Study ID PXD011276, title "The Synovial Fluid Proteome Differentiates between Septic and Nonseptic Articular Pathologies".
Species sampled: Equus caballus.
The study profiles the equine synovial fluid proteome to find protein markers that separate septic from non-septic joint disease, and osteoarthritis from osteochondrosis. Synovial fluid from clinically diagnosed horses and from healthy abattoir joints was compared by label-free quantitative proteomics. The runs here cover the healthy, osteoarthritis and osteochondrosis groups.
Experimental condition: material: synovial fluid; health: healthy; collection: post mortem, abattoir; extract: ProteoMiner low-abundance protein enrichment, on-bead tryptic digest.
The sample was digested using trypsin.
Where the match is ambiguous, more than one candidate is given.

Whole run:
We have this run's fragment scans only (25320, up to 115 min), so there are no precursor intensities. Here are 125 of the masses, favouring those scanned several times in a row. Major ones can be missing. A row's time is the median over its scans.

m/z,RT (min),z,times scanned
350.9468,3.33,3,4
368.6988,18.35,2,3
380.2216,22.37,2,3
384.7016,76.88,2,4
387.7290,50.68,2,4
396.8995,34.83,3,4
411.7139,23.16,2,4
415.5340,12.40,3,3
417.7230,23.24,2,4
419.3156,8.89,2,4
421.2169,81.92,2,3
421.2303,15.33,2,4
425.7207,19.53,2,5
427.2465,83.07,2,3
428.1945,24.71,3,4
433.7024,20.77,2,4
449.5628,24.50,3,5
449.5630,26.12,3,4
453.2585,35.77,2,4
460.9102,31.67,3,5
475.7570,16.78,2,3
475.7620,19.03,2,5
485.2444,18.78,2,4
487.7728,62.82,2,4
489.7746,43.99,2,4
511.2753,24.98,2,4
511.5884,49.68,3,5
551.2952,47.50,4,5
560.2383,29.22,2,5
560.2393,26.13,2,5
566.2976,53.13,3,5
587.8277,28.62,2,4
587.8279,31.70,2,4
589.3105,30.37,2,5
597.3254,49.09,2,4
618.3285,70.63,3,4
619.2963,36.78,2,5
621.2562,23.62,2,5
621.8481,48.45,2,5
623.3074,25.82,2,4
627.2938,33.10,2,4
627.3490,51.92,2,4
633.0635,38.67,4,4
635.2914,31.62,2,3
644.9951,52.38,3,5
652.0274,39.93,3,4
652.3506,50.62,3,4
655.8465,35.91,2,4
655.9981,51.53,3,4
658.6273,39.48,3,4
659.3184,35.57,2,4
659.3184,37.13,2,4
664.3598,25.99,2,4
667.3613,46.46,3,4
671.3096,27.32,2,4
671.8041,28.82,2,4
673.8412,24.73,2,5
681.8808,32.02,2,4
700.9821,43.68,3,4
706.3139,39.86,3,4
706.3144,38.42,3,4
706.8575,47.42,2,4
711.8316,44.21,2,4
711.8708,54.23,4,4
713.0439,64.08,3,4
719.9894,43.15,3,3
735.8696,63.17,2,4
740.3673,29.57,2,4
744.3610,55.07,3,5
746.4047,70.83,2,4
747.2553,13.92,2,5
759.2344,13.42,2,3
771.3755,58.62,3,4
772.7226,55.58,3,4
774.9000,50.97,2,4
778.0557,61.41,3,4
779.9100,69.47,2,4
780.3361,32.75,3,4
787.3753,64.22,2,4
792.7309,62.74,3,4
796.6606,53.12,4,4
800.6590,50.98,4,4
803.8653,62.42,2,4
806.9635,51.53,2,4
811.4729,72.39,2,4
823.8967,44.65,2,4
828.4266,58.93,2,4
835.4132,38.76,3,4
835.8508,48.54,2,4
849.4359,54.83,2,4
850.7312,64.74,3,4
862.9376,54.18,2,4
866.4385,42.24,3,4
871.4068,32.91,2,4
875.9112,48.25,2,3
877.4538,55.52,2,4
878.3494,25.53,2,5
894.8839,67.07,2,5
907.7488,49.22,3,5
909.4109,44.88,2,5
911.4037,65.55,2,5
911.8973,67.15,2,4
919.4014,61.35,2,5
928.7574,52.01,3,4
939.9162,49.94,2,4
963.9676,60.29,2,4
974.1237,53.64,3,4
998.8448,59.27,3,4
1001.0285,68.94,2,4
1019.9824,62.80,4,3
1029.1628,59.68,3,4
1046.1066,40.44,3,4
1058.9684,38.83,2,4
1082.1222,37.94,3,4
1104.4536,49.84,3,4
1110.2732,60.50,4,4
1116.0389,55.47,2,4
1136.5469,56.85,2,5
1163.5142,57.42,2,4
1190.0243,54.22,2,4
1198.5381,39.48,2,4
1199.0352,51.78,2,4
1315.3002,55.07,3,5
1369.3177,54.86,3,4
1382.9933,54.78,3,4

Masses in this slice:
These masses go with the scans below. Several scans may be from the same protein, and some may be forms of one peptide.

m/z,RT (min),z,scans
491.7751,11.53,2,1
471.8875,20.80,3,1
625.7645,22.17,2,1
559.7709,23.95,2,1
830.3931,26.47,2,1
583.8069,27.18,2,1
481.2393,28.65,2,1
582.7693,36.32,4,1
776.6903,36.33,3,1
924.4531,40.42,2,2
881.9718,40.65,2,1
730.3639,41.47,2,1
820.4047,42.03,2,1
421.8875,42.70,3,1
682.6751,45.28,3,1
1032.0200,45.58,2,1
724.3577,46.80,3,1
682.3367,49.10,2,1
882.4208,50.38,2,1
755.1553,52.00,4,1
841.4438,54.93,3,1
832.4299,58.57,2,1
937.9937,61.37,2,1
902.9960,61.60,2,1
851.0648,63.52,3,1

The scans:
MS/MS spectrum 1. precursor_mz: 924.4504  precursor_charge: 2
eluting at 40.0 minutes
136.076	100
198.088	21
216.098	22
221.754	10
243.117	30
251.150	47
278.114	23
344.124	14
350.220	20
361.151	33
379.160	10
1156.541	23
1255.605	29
Peak labels: b2 +LH (251.150), b3 +V (350.220), b10 (1156.541), b11 +V (1255.605), int NT-H2O (198.088), int NT (216.098), int NY (278.114), int YNT-H2O (361.151), int YNT (379.160), Imm-Y (136.076)
Proposed sequence: LHVTQQDNYGVYNTVP
Confidence in the match: highly likely, 90%
Source protein: Neutrophil cytosol factor 4 (NCF4, A0A3Q2HP23)

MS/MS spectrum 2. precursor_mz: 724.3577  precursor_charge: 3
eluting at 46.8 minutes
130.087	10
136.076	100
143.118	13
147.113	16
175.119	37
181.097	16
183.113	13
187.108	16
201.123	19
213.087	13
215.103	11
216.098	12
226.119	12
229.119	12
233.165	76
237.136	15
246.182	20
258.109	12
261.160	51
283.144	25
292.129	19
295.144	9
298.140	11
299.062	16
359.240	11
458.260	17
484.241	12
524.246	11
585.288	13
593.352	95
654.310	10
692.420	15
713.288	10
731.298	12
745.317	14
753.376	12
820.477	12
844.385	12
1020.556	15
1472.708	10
Peak labels: y1 +R (175.119), y3 +AL (359.240), y5 +PH (593.352), y6 +V (692.420), y7 +Q (820.477), y9 +AE (1020.556), y13 (1472.708), b2 +IF (261.160), a2 (233.165), int QS (216.098), int EQ (258.109), int YQ (292.129), int FF (295.144), Imm-Y (136.076)
Proposed sequence: IFFYQSSYDAEQVPHALR
Confidence in the match: highly likely, 90%
Source protein: Neutrophil cytosol factor 4 (NCF4, A0A3Q2HP23)

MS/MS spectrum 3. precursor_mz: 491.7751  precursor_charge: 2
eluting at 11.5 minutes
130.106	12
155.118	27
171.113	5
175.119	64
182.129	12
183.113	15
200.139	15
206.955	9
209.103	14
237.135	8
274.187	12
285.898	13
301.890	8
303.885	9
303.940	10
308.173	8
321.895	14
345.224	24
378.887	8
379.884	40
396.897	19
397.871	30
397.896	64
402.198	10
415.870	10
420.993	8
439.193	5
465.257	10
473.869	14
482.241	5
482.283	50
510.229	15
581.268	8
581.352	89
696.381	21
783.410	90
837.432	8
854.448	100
Peak labels: y1 +R (175.119), y2 +V (274.187), y3 +A (345.224), y4 +H (482.283), y5 +V (581.352), y6 +D (696.381), y7 +S (783.410), y8 +A (854.448), b2 +KA (200.139), b4 +SD (402.198), y4-NH3 (465.257), b2-H2O (182.129), b2-NH3 (183.113), int AV (171.113), int HA (209.103), int VH (237.135), int VHA (308.173), int SDVH (439.193)
Proposed sequence: KASDVHAVR
Confidence in the match: almost certain, 99%
Source protein: Pyruvate kinase (PKM, A0A3Q2I196)

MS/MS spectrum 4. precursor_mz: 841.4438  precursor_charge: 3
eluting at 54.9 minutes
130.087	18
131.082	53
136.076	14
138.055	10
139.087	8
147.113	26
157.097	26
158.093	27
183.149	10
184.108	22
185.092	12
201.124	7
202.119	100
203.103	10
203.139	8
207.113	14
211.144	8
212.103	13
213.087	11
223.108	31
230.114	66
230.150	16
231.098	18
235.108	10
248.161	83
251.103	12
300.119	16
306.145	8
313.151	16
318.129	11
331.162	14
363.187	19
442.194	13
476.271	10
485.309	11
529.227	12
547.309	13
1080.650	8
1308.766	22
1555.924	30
Peak labels: y1 +K (147.113), y2 +T (248.161), y3 +D (363.187), y4 +L (476.271), y5 +A (547.309), y14 (1555.924), b2 +[+57.0215]-TA (230.114), b3 +T (331.162), y1-NH3 (130.087), y2-H2O (230.150), b2-H2O (212.103), b3-H2O (313.151), b4-H2O (442.194), b5-H2O (529.227), a1 (131.082), a2 (202.119), int PI-CO (183.149), int DP-CO (185.092), int TE-CO (203.103), int SF-CO (207.113), int PI (211.144), int DP (213.087), int TE (231.098), int SF (235.108), int SDP (300.119), int SFA (306.145), int TES (318.129), Imm-Y (136.076)
Proposed sequence: [+57.0215]-TATESFASDPILYRPVAVALDTK
Confidence in the match: about even, 40%
Next best: none of these - about even, 60%
Source protein: Pyruvate kinase (PKM, A0A3Q2I196), if the peptide is right

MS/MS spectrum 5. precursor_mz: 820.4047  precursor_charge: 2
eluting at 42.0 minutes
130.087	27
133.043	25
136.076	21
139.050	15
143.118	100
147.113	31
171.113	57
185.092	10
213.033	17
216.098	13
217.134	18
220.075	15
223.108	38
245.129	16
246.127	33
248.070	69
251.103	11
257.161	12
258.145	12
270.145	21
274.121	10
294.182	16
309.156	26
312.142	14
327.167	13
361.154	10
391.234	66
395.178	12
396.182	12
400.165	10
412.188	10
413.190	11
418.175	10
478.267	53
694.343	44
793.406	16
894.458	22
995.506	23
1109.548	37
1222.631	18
Peak labels: y1 +K (147.113), y2 +F (294.182), y3 +P (391.234), y4 +S (478.267), y6 +SE (694.343), y7 +V (793.406), y8 +T (894.458), y9 +T (995.506), y10 +N (1109.548), y11 +I (1222.631), b2 +GI (171.113), b3 +S (258.145), b4 +C[+57.0215] (418.175), y1-NH3 (130.087), b4-H2O (400.165), a2 (143.118), int SP (185.092), int NT (216.098), int PF-CO (217.134), int SC[+57.0215]-CO (220.075), int PF (245.129), int C[+57.0215]I-CO (246.127), int SC[+57.0215] (248.070), int C[+57.0215]I (274.121), int ISC[+57.0215] (361.154), Imm-C(cam) (133.043)
Proposed sequence: GISC[+57.0215]INTTVSESPFK
Confidence in the match: almost certain, 99%
Source protein: inorganic diphosphatase (PPA1, L7MRR5)

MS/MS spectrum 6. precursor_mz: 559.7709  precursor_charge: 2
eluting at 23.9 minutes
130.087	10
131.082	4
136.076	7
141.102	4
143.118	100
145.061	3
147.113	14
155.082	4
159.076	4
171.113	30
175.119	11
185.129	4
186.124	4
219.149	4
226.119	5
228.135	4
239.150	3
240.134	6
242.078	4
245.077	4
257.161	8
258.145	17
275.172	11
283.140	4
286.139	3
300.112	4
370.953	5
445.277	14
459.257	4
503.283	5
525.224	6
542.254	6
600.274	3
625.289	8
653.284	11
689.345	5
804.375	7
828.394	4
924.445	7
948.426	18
Peak labels: y1 +K (147.113), y2 +Q (275.172), y4 +GL (445.277), y6 +ED (689.345), y7 +D (804.375), y9 +GS (948.426), b2 +GL (171.113), b3 +G (228.135), y1-NH3 (130.087), y2-H2O (257.161), y2-NH3 (258.145), a2 (143.118), int GS (145.061), int DE (245.077), int DGL (286.139)
Proposed sequence: GLGSDEDGLQK
Confidence in the match: almost certain, 99%
Source protein: E3 ubiquitin-protein ligase TRIM47 (TRIM47, F6YJP4)

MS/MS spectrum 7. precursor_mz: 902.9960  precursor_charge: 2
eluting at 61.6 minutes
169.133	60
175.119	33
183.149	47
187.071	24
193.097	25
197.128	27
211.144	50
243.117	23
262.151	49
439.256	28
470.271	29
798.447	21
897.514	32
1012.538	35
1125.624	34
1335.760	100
Peak labels: y1 +R (175.119), y4 +PTP (470.271), y7 +TNL (798.447), y8 +V (897.514), y9 +D (1012.538), y10 +I (1125.624), y12 +PL (1335.760), b2 +DA (187.071), int PV-CO (169.133), int PL-CO (183.149), int PV (197.128), int PL (211.144), int PLID (439.256)
Proposed sequence: DASPVPLIDVTNLPTPR
Confidence in the match: almost certain, 99%
Source protein: Exocyst complex component Sec8 (EXOC4, A0A9L0T3Z3)

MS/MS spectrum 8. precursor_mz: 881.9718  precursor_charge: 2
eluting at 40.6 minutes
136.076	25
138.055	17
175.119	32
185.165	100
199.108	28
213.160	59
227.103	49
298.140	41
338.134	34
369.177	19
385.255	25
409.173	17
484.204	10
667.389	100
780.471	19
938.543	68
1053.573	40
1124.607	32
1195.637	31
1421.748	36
Peak labels: y1 +R (175.119), y3 +PI (385.255), y6 +PGQ (667.389), y7 +L (780.471), y9 +GT (938.543), y10 +D (1053.573), y11 +A (1124.607), y12 +A (1195.637), y14 +PE (1421.748), b2 +LV (213.160), a2 (185.165), int EP-CO (199.108), int EP (227.103), int PEA (298.140), int PEAA (369.177), int PEAAD (484.204)
Proposed sequence: LVEPEAADGTLPGQPIR
Confidence in the match: almost certain, 99%
Source protein: Interferon regulatory factor 3 (IRF3, F7CTT2)

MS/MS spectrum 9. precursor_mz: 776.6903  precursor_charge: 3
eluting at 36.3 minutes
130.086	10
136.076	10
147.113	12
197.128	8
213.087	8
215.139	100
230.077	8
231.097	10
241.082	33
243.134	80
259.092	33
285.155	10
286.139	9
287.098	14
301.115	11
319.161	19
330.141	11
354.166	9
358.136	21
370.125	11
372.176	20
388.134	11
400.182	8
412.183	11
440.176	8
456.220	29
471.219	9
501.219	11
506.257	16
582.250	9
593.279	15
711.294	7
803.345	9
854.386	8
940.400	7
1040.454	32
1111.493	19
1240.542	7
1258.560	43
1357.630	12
Peak labels: y1 +K (147.113), y3 +GD (319.161), y4 +H (456.220), y5 +H (593.279), y7 +NF (854.386), y9 +GE (1040.454), y10 +A (1111.493), y11 +F (1258.560), y12 +V (1357.630), b2 +IE (243.134), b3 +E (372.176), b4 +E (501.219), y1-NH3 (130.086), y11-H2O (1240.542), b3-H2O (354.166), a2 (215.139), int DN (230.077), int EE-CO (231.097), int EE-H2O (241.082), int EE (259.092), int NAV (285.155), int LGD (286.139), int GDN (287.098), int DNA (301.115), int GDNA (358.136), int EEE-H2O (370.125), int EEE (388.134), int LGDN (400.182)
Proposed sequence: IEEELGDNAVFAGENFHHGDK
Confidence in the match: almost certain, 99%
Source protein: Enolase 1 (ENO1, P00924, Saccharomyces cerevisiae), a common contaminant

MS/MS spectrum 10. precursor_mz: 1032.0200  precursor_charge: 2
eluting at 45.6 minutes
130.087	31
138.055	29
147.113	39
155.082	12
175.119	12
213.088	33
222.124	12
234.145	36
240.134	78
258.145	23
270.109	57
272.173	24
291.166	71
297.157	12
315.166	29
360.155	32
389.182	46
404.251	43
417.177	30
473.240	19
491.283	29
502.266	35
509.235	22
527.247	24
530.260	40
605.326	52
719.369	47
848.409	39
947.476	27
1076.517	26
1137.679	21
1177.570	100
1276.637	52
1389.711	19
Peak labels: y1 +K (147.113), y2 +S (234.145), y3 +G (291.166), y4 +L (404.251), y5 +S (491.283), y7 +GG (605.326), y8 +N (719.369), y9 +E (848.409), y10 +V (947.476), y11 +E (1076.517), y12 +T (1177.570), y13 +V (1276.637), y14 +L (1389.711), b2 +EK (258.145), b3 +G (315.166), b5 +PD (527.247), y1-NH3 (130.087), b2-H2O (240.134), b3-H2O (297.157), b5-H2O (509.235), int GP (155.082), int PD (213.088), int GPD (270.109), int PDF (360.155), int GPDF (417.177), int PDFL (473.240)
Proposed sequence: EKGPDFLVTEVENGGSLGSK
Confidence in the match: almost certain, 99%
Source protein: Pyruvate kinase (PKM, A0A3Q2I196)

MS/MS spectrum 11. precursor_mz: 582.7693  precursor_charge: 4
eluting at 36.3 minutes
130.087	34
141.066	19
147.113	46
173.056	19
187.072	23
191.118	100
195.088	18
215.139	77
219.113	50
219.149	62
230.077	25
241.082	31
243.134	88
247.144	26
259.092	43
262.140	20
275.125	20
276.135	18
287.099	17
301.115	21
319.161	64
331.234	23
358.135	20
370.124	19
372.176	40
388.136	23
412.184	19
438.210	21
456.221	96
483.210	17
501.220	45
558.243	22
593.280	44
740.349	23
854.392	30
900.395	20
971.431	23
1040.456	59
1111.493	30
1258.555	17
Same neutral mass as scan 9, in a different charge state and at about the same time. Shared peaks include that scan's y1, y3, y4, y5, y7, y9, y10 and y11.
Peak labels: y1 +K (147.113), y2 +D (262.140), y3 +G (319.161), y4 +H (456.221), y5 +H (593.280), y6 +F (740.349), y7 +N (854.392), y9 +GE (1040.456), y10 +A (1111.493), y11 +F (1258.555), b2 +IE (243.134), b3 +E (372.176), b4 +E (501.220), b8 (900.395), b9 +A (971.431), y1-NH3 (130.087), y4-H2O (438.210), b4-H2O (483.210), a2 (215.139), int GD (173.056), int GE (187.072), int FA-CO (191.118), int HG (195.088), int FA (219.113), int VF-CO (219.149), int DN (230.077), int EE-H2O (241.082), int VF (247.144), int EE (259.092), int HH (275.125), int FAG (276.135), int GDN (287.099), int DNA (301.115), int GDNA (358.135), int EEE-H2O (370.124), int EEE (388.136)
Proposed sequence: IEEELGDNAVFAGENFHHGDK
Confidence in the match: almost certain, 99%
Source protein: Enolase 1 (ENO1, P00924, Saccharomyces cerevisiae), a common contaminant

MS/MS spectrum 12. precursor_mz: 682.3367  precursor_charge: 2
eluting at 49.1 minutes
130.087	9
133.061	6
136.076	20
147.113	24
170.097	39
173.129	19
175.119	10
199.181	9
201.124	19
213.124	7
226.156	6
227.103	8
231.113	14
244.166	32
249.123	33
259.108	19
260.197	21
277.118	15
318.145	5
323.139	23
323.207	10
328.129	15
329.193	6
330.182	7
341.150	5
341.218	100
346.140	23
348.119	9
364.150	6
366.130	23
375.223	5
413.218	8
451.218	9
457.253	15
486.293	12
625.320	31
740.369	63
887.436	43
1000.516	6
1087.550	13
Peak labels: y1 +R (175.119), y3 +GP (329.193), y4 +Q (457.253), y7 +GPE (740.369), y8 +F (887.436), y9 +L (1000.516), y10 +S (1087.550), b2 +EF (277.118), b3 +S (364.150), b2-H2O (259.108), b3-H2O (346.140), a2 (249.123)
Proposed sequence: EFSLFGPEQGPR
Confidence in the match: almost certain, 99%
Source protein: Uncharacterized protein (A0A3Q2GVX6)

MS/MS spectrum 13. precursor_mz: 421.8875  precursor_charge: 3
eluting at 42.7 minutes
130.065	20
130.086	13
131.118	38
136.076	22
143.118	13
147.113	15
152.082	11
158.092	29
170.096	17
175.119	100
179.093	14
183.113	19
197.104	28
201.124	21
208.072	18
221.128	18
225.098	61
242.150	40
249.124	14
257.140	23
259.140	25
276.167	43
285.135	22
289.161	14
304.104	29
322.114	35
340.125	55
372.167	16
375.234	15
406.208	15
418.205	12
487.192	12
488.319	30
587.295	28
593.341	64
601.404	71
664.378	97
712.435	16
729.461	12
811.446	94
Peak labels: y1 +R (175.119), y2 +T (276.167), y5 +GLF (593.341), y6 +A (664.378), y7 +F (811.446), y1-NH3 (158.092), y2-NH3 (259.140), y3-NH3 (406.208), a2 (201.124), int AGL (242.150), int DSH-H2O (322.114), int DSH (340.125), int SHF (372.167), int DSHF (487.192)
Proposed sequence: LDSHFAGLFTR
Confidence in the match: almost certain, 99%
Source protein: E3 ubiquitin-protein ligase TRIM47 (TRIM47, F6YJP4)

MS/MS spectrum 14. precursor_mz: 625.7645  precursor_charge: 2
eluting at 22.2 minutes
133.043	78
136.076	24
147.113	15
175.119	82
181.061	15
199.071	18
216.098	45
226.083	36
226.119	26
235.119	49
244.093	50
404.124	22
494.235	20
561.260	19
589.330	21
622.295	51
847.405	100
Peak labels: y1 +R (175.119), y4 +GFD (494.235), y6 +GA (622.295), y8 +PQ (847.405), b2 +NE (244.093), b3 +C[+57.0215] (404.124), b2-H2O (226.083), a2 (216.098), int PQ (226.119), Imm-C(cam) (133.043)
Proposed sequence: NEC[+57.0215]PQGAGFDR
Confidence in the match: almost certain, 99%
Source protein: Neutrophil cytosol factor 4 (NCF4, A0A3Q2HP23)

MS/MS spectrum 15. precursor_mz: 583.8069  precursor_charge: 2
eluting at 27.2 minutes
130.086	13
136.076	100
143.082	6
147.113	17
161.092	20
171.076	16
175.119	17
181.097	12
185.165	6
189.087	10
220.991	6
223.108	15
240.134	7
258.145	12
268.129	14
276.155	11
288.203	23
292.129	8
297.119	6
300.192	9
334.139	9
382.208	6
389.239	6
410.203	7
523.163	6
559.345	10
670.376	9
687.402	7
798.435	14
Peak labels: y1 +K (147.113), y2 +E (276.155), y3 +I (389.239), y5 +GL (559.345), y6 +Q (687.402), b2 +TS (189.087), y1-NH3 (130.086), y2-H2O (258.145), y6-NH3 (670.376), y7-NH3 (798.435), b2-H2O (171.076), b3-H2O (334.139), a2 (161.092), int YQ (292.129), Imm-Y (136.076)
Proposed sequence: TSYQQGLIEK
Confidence in the match: almost certain, 99%
Source protein: Uncharacterized protein (A0A3Q2GVX6)

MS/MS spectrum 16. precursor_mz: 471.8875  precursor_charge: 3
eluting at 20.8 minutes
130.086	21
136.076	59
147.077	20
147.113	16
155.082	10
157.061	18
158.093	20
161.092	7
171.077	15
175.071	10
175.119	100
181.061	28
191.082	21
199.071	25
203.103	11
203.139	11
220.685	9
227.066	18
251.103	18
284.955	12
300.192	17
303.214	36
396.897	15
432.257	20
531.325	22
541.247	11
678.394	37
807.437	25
Peak labels: y1 +R (175.119), y2 +K (303.214), y3 +E (432.257), y4 +V (531.325), y5 +F (678.394), y6 +E (807.437), y1-NH3 (158.093), b2-H2O (227.066), int SS-CO (147.077), int SS-H2O (157.061), int SS (175.071)
Proposed sequence: EDSSSTEFVEKR
Confidence in the match: almost certain, 99%
Source protein: Sorting nexin-2 (SNX2, A0A9L0TKA0)

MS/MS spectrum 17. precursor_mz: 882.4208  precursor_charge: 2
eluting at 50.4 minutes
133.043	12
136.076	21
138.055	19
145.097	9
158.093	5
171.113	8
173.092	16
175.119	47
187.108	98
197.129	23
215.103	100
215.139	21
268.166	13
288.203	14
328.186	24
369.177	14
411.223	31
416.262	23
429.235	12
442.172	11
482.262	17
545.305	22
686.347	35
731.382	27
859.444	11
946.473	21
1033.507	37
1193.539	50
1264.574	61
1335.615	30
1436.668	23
Peak labels: y1 +R (175.119), y2 +L (288.203), y3 +Q (416.262), y4 +E (545.305), y5 +W (731.382), y6 +Q (859.444), y7 +S (946.473), y8 +S (1033.507), y9 +C[+57.0215] (1193.539), y10 +A (1264.574), y11 +A (1335.615), y12 +T (1436.668), b2 +DV (215.103), b3 +L (328.186), b4 +T (429.235), y1-NH3 (158.093), b4-H2O (411.223), b5-H2O (482.262), a2 (187.108), int TA-CO (145.097), int TA (173.092), int LT-H2O (197.129), int LT (215.139), Imm-C(cam) (133.043)
Proposed sequence: DVLTAAC[+57.0215]SSQWEQLR
Confidence in the match: almost certain, 99%
Source protein: E3 ubiquitin-protein ligase TRIM47 (TRIM47, F6YJP4)

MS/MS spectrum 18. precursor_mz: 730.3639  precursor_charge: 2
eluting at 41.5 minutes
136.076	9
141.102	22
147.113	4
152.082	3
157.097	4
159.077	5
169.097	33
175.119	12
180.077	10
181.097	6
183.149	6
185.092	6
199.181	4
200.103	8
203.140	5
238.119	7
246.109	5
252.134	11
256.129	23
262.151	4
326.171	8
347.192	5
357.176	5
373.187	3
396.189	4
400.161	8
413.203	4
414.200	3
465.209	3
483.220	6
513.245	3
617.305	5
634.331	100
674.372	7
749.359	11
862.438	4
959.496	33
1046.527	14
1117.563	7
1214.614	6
Peak labels: y1 +R (175.119), y2 +S (262.151), y5 +PFQ (634.331), y6 +D (749.359), y7 +I (862.438), y8 +P (959.496), y9 +S (1046.527), y10 +A (1117.563), y11 +P (1214.614), b3 +SGT (246.109), b5 +PA (414.200), y3-NH3 (373.187), y5-NH3 (617.305), b5-H2O (396.189), b6-H2O (483.220), int PA-CO (141.102), int SP-CO (157.097), int GT (159.077), int PA (169.097), int SP (185.092), int GTP-H2O (238.119), int GTP (256.129), int PID (326.171), int TPAS (357.176), int SPID (413.203)
Proposed sequence: SGTPASPIDPFQSR
Confidence in the match: almost certain, 99%
Source protein: E3 ubiquitin-protein ligase TRIM47 (TRIM47, F6YJP4)

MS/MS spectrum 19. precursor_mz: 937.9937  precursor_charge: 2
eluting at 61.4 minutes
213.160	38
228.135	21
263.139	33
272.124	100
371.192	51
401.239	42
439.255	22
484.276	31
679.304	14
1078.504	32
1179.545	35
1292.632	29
Peak labels: y7 (679.304), y10 +GWR (1078.504), y11 +T (1179.545), y12 +L (1292.632), b3 +GDV (272.124), b4 +V (371.192), b5 +I (484.276), int VI (213.160)
Proposed sequence: GDVVIVLTGWRPGSGFTN
Confidence in the match: highly likely, 90%
Source protein: Pyruvate kinase (PKM, A0A3Q2I196)

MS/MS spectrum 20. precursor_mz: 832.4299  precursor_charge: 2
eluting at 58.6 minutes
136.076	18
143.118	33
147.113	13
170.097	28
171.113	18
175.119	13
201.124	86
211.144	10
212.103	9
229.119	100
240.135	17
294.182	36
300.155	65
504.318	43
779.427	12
Peak labels: y1 +K (147.113), y2 +F (294.182), y4 +PL (504.318), y7 +SST (779.427), b2 +DI (229.119), b3 +A (300.155), a2 (201.124), int AV-CO (143.118), int AV (171.113), int PL (211.144)
Proposed sequence: DIAVEEDLSSTPLFK
Confidence in the match: highly likely, 85%
Next best: none of these - less likely, 15%
Source protein: Neutrophil cytosol factor 4 (NCF4, A0A3Q2HP23)

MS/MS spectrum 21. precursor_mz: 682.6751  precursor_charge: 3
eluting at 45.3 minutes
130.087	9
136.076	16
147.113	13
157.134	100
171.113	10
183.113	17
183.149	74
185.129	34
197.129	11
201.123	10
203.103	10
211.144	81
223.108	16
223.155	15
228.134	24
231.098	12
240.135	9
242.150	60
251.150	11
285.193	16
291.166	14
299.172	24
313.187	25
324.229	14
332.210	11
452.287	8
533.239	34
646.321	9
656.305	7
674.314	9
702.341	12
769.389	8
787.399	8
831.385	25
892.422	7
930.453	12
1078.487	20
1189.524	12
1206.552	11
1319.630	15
Peak labels: y1 +K (147.113), y3 +GS (291.166), y8 (702.341), y9 +E (831.385), y10 +V (930.453), b6 (674.314), b7 +L (787.399), y1-NH3 (130.087), b2-H2O (240.135), b6-H2O (656.305), b7-H2O (769.389), a6 (646.321)
Proposed sequence: EKGPDFLVTEVEN[-17.0265]GGSLGSK
Confidence in the match: less likely, 35%
Next best: none of these - more likely than not, 65%
Source protein: Pyruvate kinase (PKM, A0A3Q2I196), if the peptide is right

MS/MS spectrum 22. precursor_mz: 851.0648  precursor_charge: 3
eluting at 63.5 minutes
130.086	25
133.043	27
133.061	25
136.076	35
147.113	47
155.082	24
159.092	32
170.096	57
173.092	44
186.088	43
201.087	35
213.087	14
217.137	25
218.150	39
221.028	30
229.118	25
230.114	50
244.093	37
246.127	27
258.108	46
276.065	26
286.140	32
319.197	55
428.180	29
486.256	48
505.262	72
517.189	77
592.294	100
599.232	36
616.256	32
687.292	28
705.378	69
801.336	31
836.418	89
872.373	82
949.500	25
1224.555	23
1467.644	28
Peak labels: y1 +K (147.113), y2 +A (218.150), y3 +T (319.197), y5 +GE (505.262), y6 +S (592.294), y7 +L (705.378), y8 +M (836.418), y9 +I (949.500), y11 +DC[+57.0215] (1224.555), y14 +DGA (1467.644), b2 +[+57.0215]-AE (258.108), b5 +GSD (517.189), b6 +V (616.256), b7 +A (687.292), b8 +N (801.336), b9 +A (872.373), y1-NH3 (130.086), a2 (230.114), int TA-H2O (155.082), int TA (173.092), int AN (186.088), int LD (229.118), int DGA (244.093), int DC[+57.0215] (276.065), int DVA (286.140), Imm-C(cam) (133.043)
Proposed sequence: [+57.0215]-AEGSDVANAVLDGADC[+57.0215]IMLSGETAK
Confidence in the match: about even, 50%
Next best: AEGSD[+57.0215]VANAVLDGADC[+57.0215]IMLSGETAK - less likely, 15%; AE[+57.0215]GSDVANAVLDGADC[+57.0215]IMLSGETAK - less likely, 10%; none of these - less likely, 25%
The doubt is over which residue is modified.
Source protein: Pyruvate kinase (PKM, A0A3Q2I196), if the peptide is right

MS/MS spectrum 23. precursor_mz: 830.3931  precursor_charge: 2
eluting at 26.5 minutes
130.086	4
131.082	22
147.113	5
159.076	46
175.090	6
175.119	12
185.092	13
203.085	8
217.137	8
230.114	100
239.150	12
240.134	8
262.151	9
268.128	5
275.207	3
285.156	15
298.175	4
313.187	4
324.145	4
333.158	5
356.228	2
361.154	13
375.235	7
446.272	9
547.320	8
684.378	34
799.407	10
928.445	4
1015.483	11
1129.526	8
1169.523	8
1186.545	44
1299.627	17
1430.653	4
Peak labels: y1 +R (175.119), y2 +S (262.151), y3 +L (375.235), y4 +A (446.272), y5 +T (547.320), y6 +H (684.378), y7 +D (799.407), y8 +E (928.445), y9 +S (1015.483), y10 +N (1129.526), y11 +G (1186.545), y12 +L (1299.627), b2 +SA (159.076), b3 +A (230.114), b4 +M (361.154), y11-NH3 (1169.523), a2 (131.082), a4 (333.158), int AM-CO (175.090), int AM (203.085), int LGN (285.156)
Proposed sequence: SAAMLGNSEDHTALSR
Confidence in the match: almost certain, 99%
Source protein: Sorting nexin-2 (SNX2, A0A9L0TKA0)

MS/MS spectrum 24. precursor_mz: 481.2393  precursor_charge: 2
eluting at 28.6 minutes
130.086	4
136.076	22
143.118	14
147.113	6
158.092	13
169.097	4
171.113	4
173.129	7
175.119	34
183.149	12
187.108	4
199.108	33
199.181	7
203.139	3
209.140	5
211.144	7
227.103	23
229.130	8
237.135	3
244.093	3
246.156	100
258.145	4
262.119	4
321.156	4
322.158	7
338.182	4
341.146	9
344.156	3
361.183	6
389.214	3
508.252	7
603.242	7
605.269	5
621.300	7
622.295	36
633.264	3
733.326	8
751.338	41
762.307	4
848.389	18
Peak labels: none made
Proposed sequence: none found

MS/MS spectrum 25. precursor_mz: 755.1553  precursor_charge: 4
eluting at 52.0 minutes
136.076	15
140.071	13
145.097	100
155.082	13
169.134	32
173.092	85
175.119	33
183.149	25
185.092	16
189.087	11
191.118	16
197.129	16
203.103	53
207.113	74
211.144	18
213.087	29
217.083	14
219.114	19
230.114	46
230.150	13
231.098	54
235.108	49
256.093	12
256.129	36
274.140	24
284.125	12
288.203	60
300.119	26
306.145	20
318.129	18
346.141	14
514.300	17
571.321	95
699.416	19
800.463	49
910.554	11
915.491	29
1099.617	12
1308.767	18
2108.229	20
Peak labels: y1 +R (175.119), y2 +I (288.203), y4 +PE (514.300), y5 +G (571.321), y6 +K (699.416), y7 +T (800.463), y8 +D (915.491), y10 +AL (1099.617), y19 (2108.229), b2 +TA (173.092), b3 +T (274.140), b2-H2O (155.082), b3-H2O (256.129), a2 (145.097), int PV-CO (169.134), int PI-CO (183.149), int DP-CO (185.092), int ES-CO (189.087), int FA-CO (191.118), int PV (197.129), int TE-CO (203.103), int SF-CO (207.113), int PI (211.144), int DP (213.087), int ES (217.083), int FA (219.114), int TK (230.150), int TE (231.098), int SF (235.108), int GPE (284.125), int SDP (300.119), int SFA (306.145), int TES (318.129), Imm-Y (136.076)
Proposed sequence: TATESFASDPILYRPVAVALDTKGPEIR
Confidence in the match: highly likely, 90%
Source protein: Pyruvate kinase (PKM, A0A3Q2I196)

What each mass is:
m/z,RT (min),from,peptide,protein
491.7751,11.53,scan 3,KASDVHAVR,PKM
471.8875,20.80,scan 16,EDSSSTEFVEKR,SNX2
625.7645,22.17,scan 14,NEC[+57.0215]PQGAGFDR,NCF4
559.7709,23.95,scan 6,GLGSDEDGLQK,TRIM47
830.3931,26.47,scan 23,SAAMLGNSEDHTALSR,SNX2
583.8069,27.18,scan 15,TSYQQGLIEK,Uncharacterized protein (A0A3Q2GVX6)
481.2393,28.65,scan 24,unlabelled,-
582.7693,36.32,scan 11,IEEELGDNAVFAGENFHHGDK,"ENO1 of Saccharomyces cerevisiae, a contaminant"
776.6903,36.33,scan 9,IEEELGDNAVFAGENFHHGDK,"ENO1 of Saccharomyces cerevisiae, a contaminant"
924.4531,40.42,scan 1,LHVTQQDNYGVYNTVP,NCF4
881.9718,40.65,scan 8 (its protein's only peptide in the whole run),LVEPEAADGTLPGQPIR,IRF3 (rests on one peptide)
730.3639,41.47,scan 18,SGTPASPIDPFQSR,TRIM47
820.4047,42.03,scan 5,GISC[+57.0215]INTTVSESPFK,PPA1
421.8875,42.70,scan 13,LDSHFAGLFTR,TRIM47
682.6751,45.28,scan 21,EKGPDFLVTEVEN[-17.0265]GGSLGSK (only a guess),"PKM, if the peptide is right"
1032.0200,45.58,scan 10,EKGPDFLVTEVENGGSLGSK,PKM
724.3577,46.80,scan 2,IFFYQSSYDAEQVPHALR,NCF4
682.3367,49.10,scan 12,EFSLFGPEQGPR,Uncharacterized protein (A0A3Q2GVX6)
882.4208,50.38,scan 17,DVLTAAC[+57.0215]SSQWEQLR,TRIM47
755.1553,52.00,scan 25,TATESFASDPILYRPVAVALDTKGPEIR,PKM
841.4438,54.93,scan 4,[+57.0215]-TATESFASDPILYRPVAVALDTK (only a guess),"PKM, if the peptide is right"
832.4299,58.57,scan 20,DIAVEEDLSSTPLFK,NCF4
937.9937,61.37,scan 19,GDVVIVLTGWRPGSGFTN,PKM
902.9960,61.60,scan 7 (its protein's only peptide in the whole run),DASPVPLIDVTNLPTPR,EXOC4 (rests on one peptide)
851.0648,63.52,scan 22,[+57.0215]-AEGSDVANAVLDGADC[+57.0215]IMLSGETAK (only a guess),"PKM, if the peptide is right"

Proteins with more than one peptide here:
- Scans 1, 2, 14 and 20: 4 peptides of Neutrophil cytosol factor 4 (NCF4, A0A3Q2HP23). These scans cover residues 208-225, 236-246, 331-345 and 401-416 of its 416 residues.
- Scans 3, 10, 19 and 25: 4 peptides of Pyruvate kinase (PKM, A0A3Q2I196). These scans cover residues 159-186, 253-272, 313-321 and 572-589 of its 597 residues. Scans 4, 21 and 22 may belong here too.
- Scans 6, 13, 17 and 18: 4 peptides of E3 ubiquitin-protein ligase TRIM47 (TRIM47, F6YJP4). These scans cover residues 367-392 and 578-602 of its 633 residues.
- Scans 12 and 15: 2 peptides of Uncharacterized protein (A0A3Q2GVX6). These scans cover residues 197-206 and 216-227 of its 346 residues.
- Scans 16 and 23: 2 peptides of Sorting nexin-2 (SNX2, A0A9L0TKA0). These scans cover residues 223-234 and 346-361 of its 525 residues.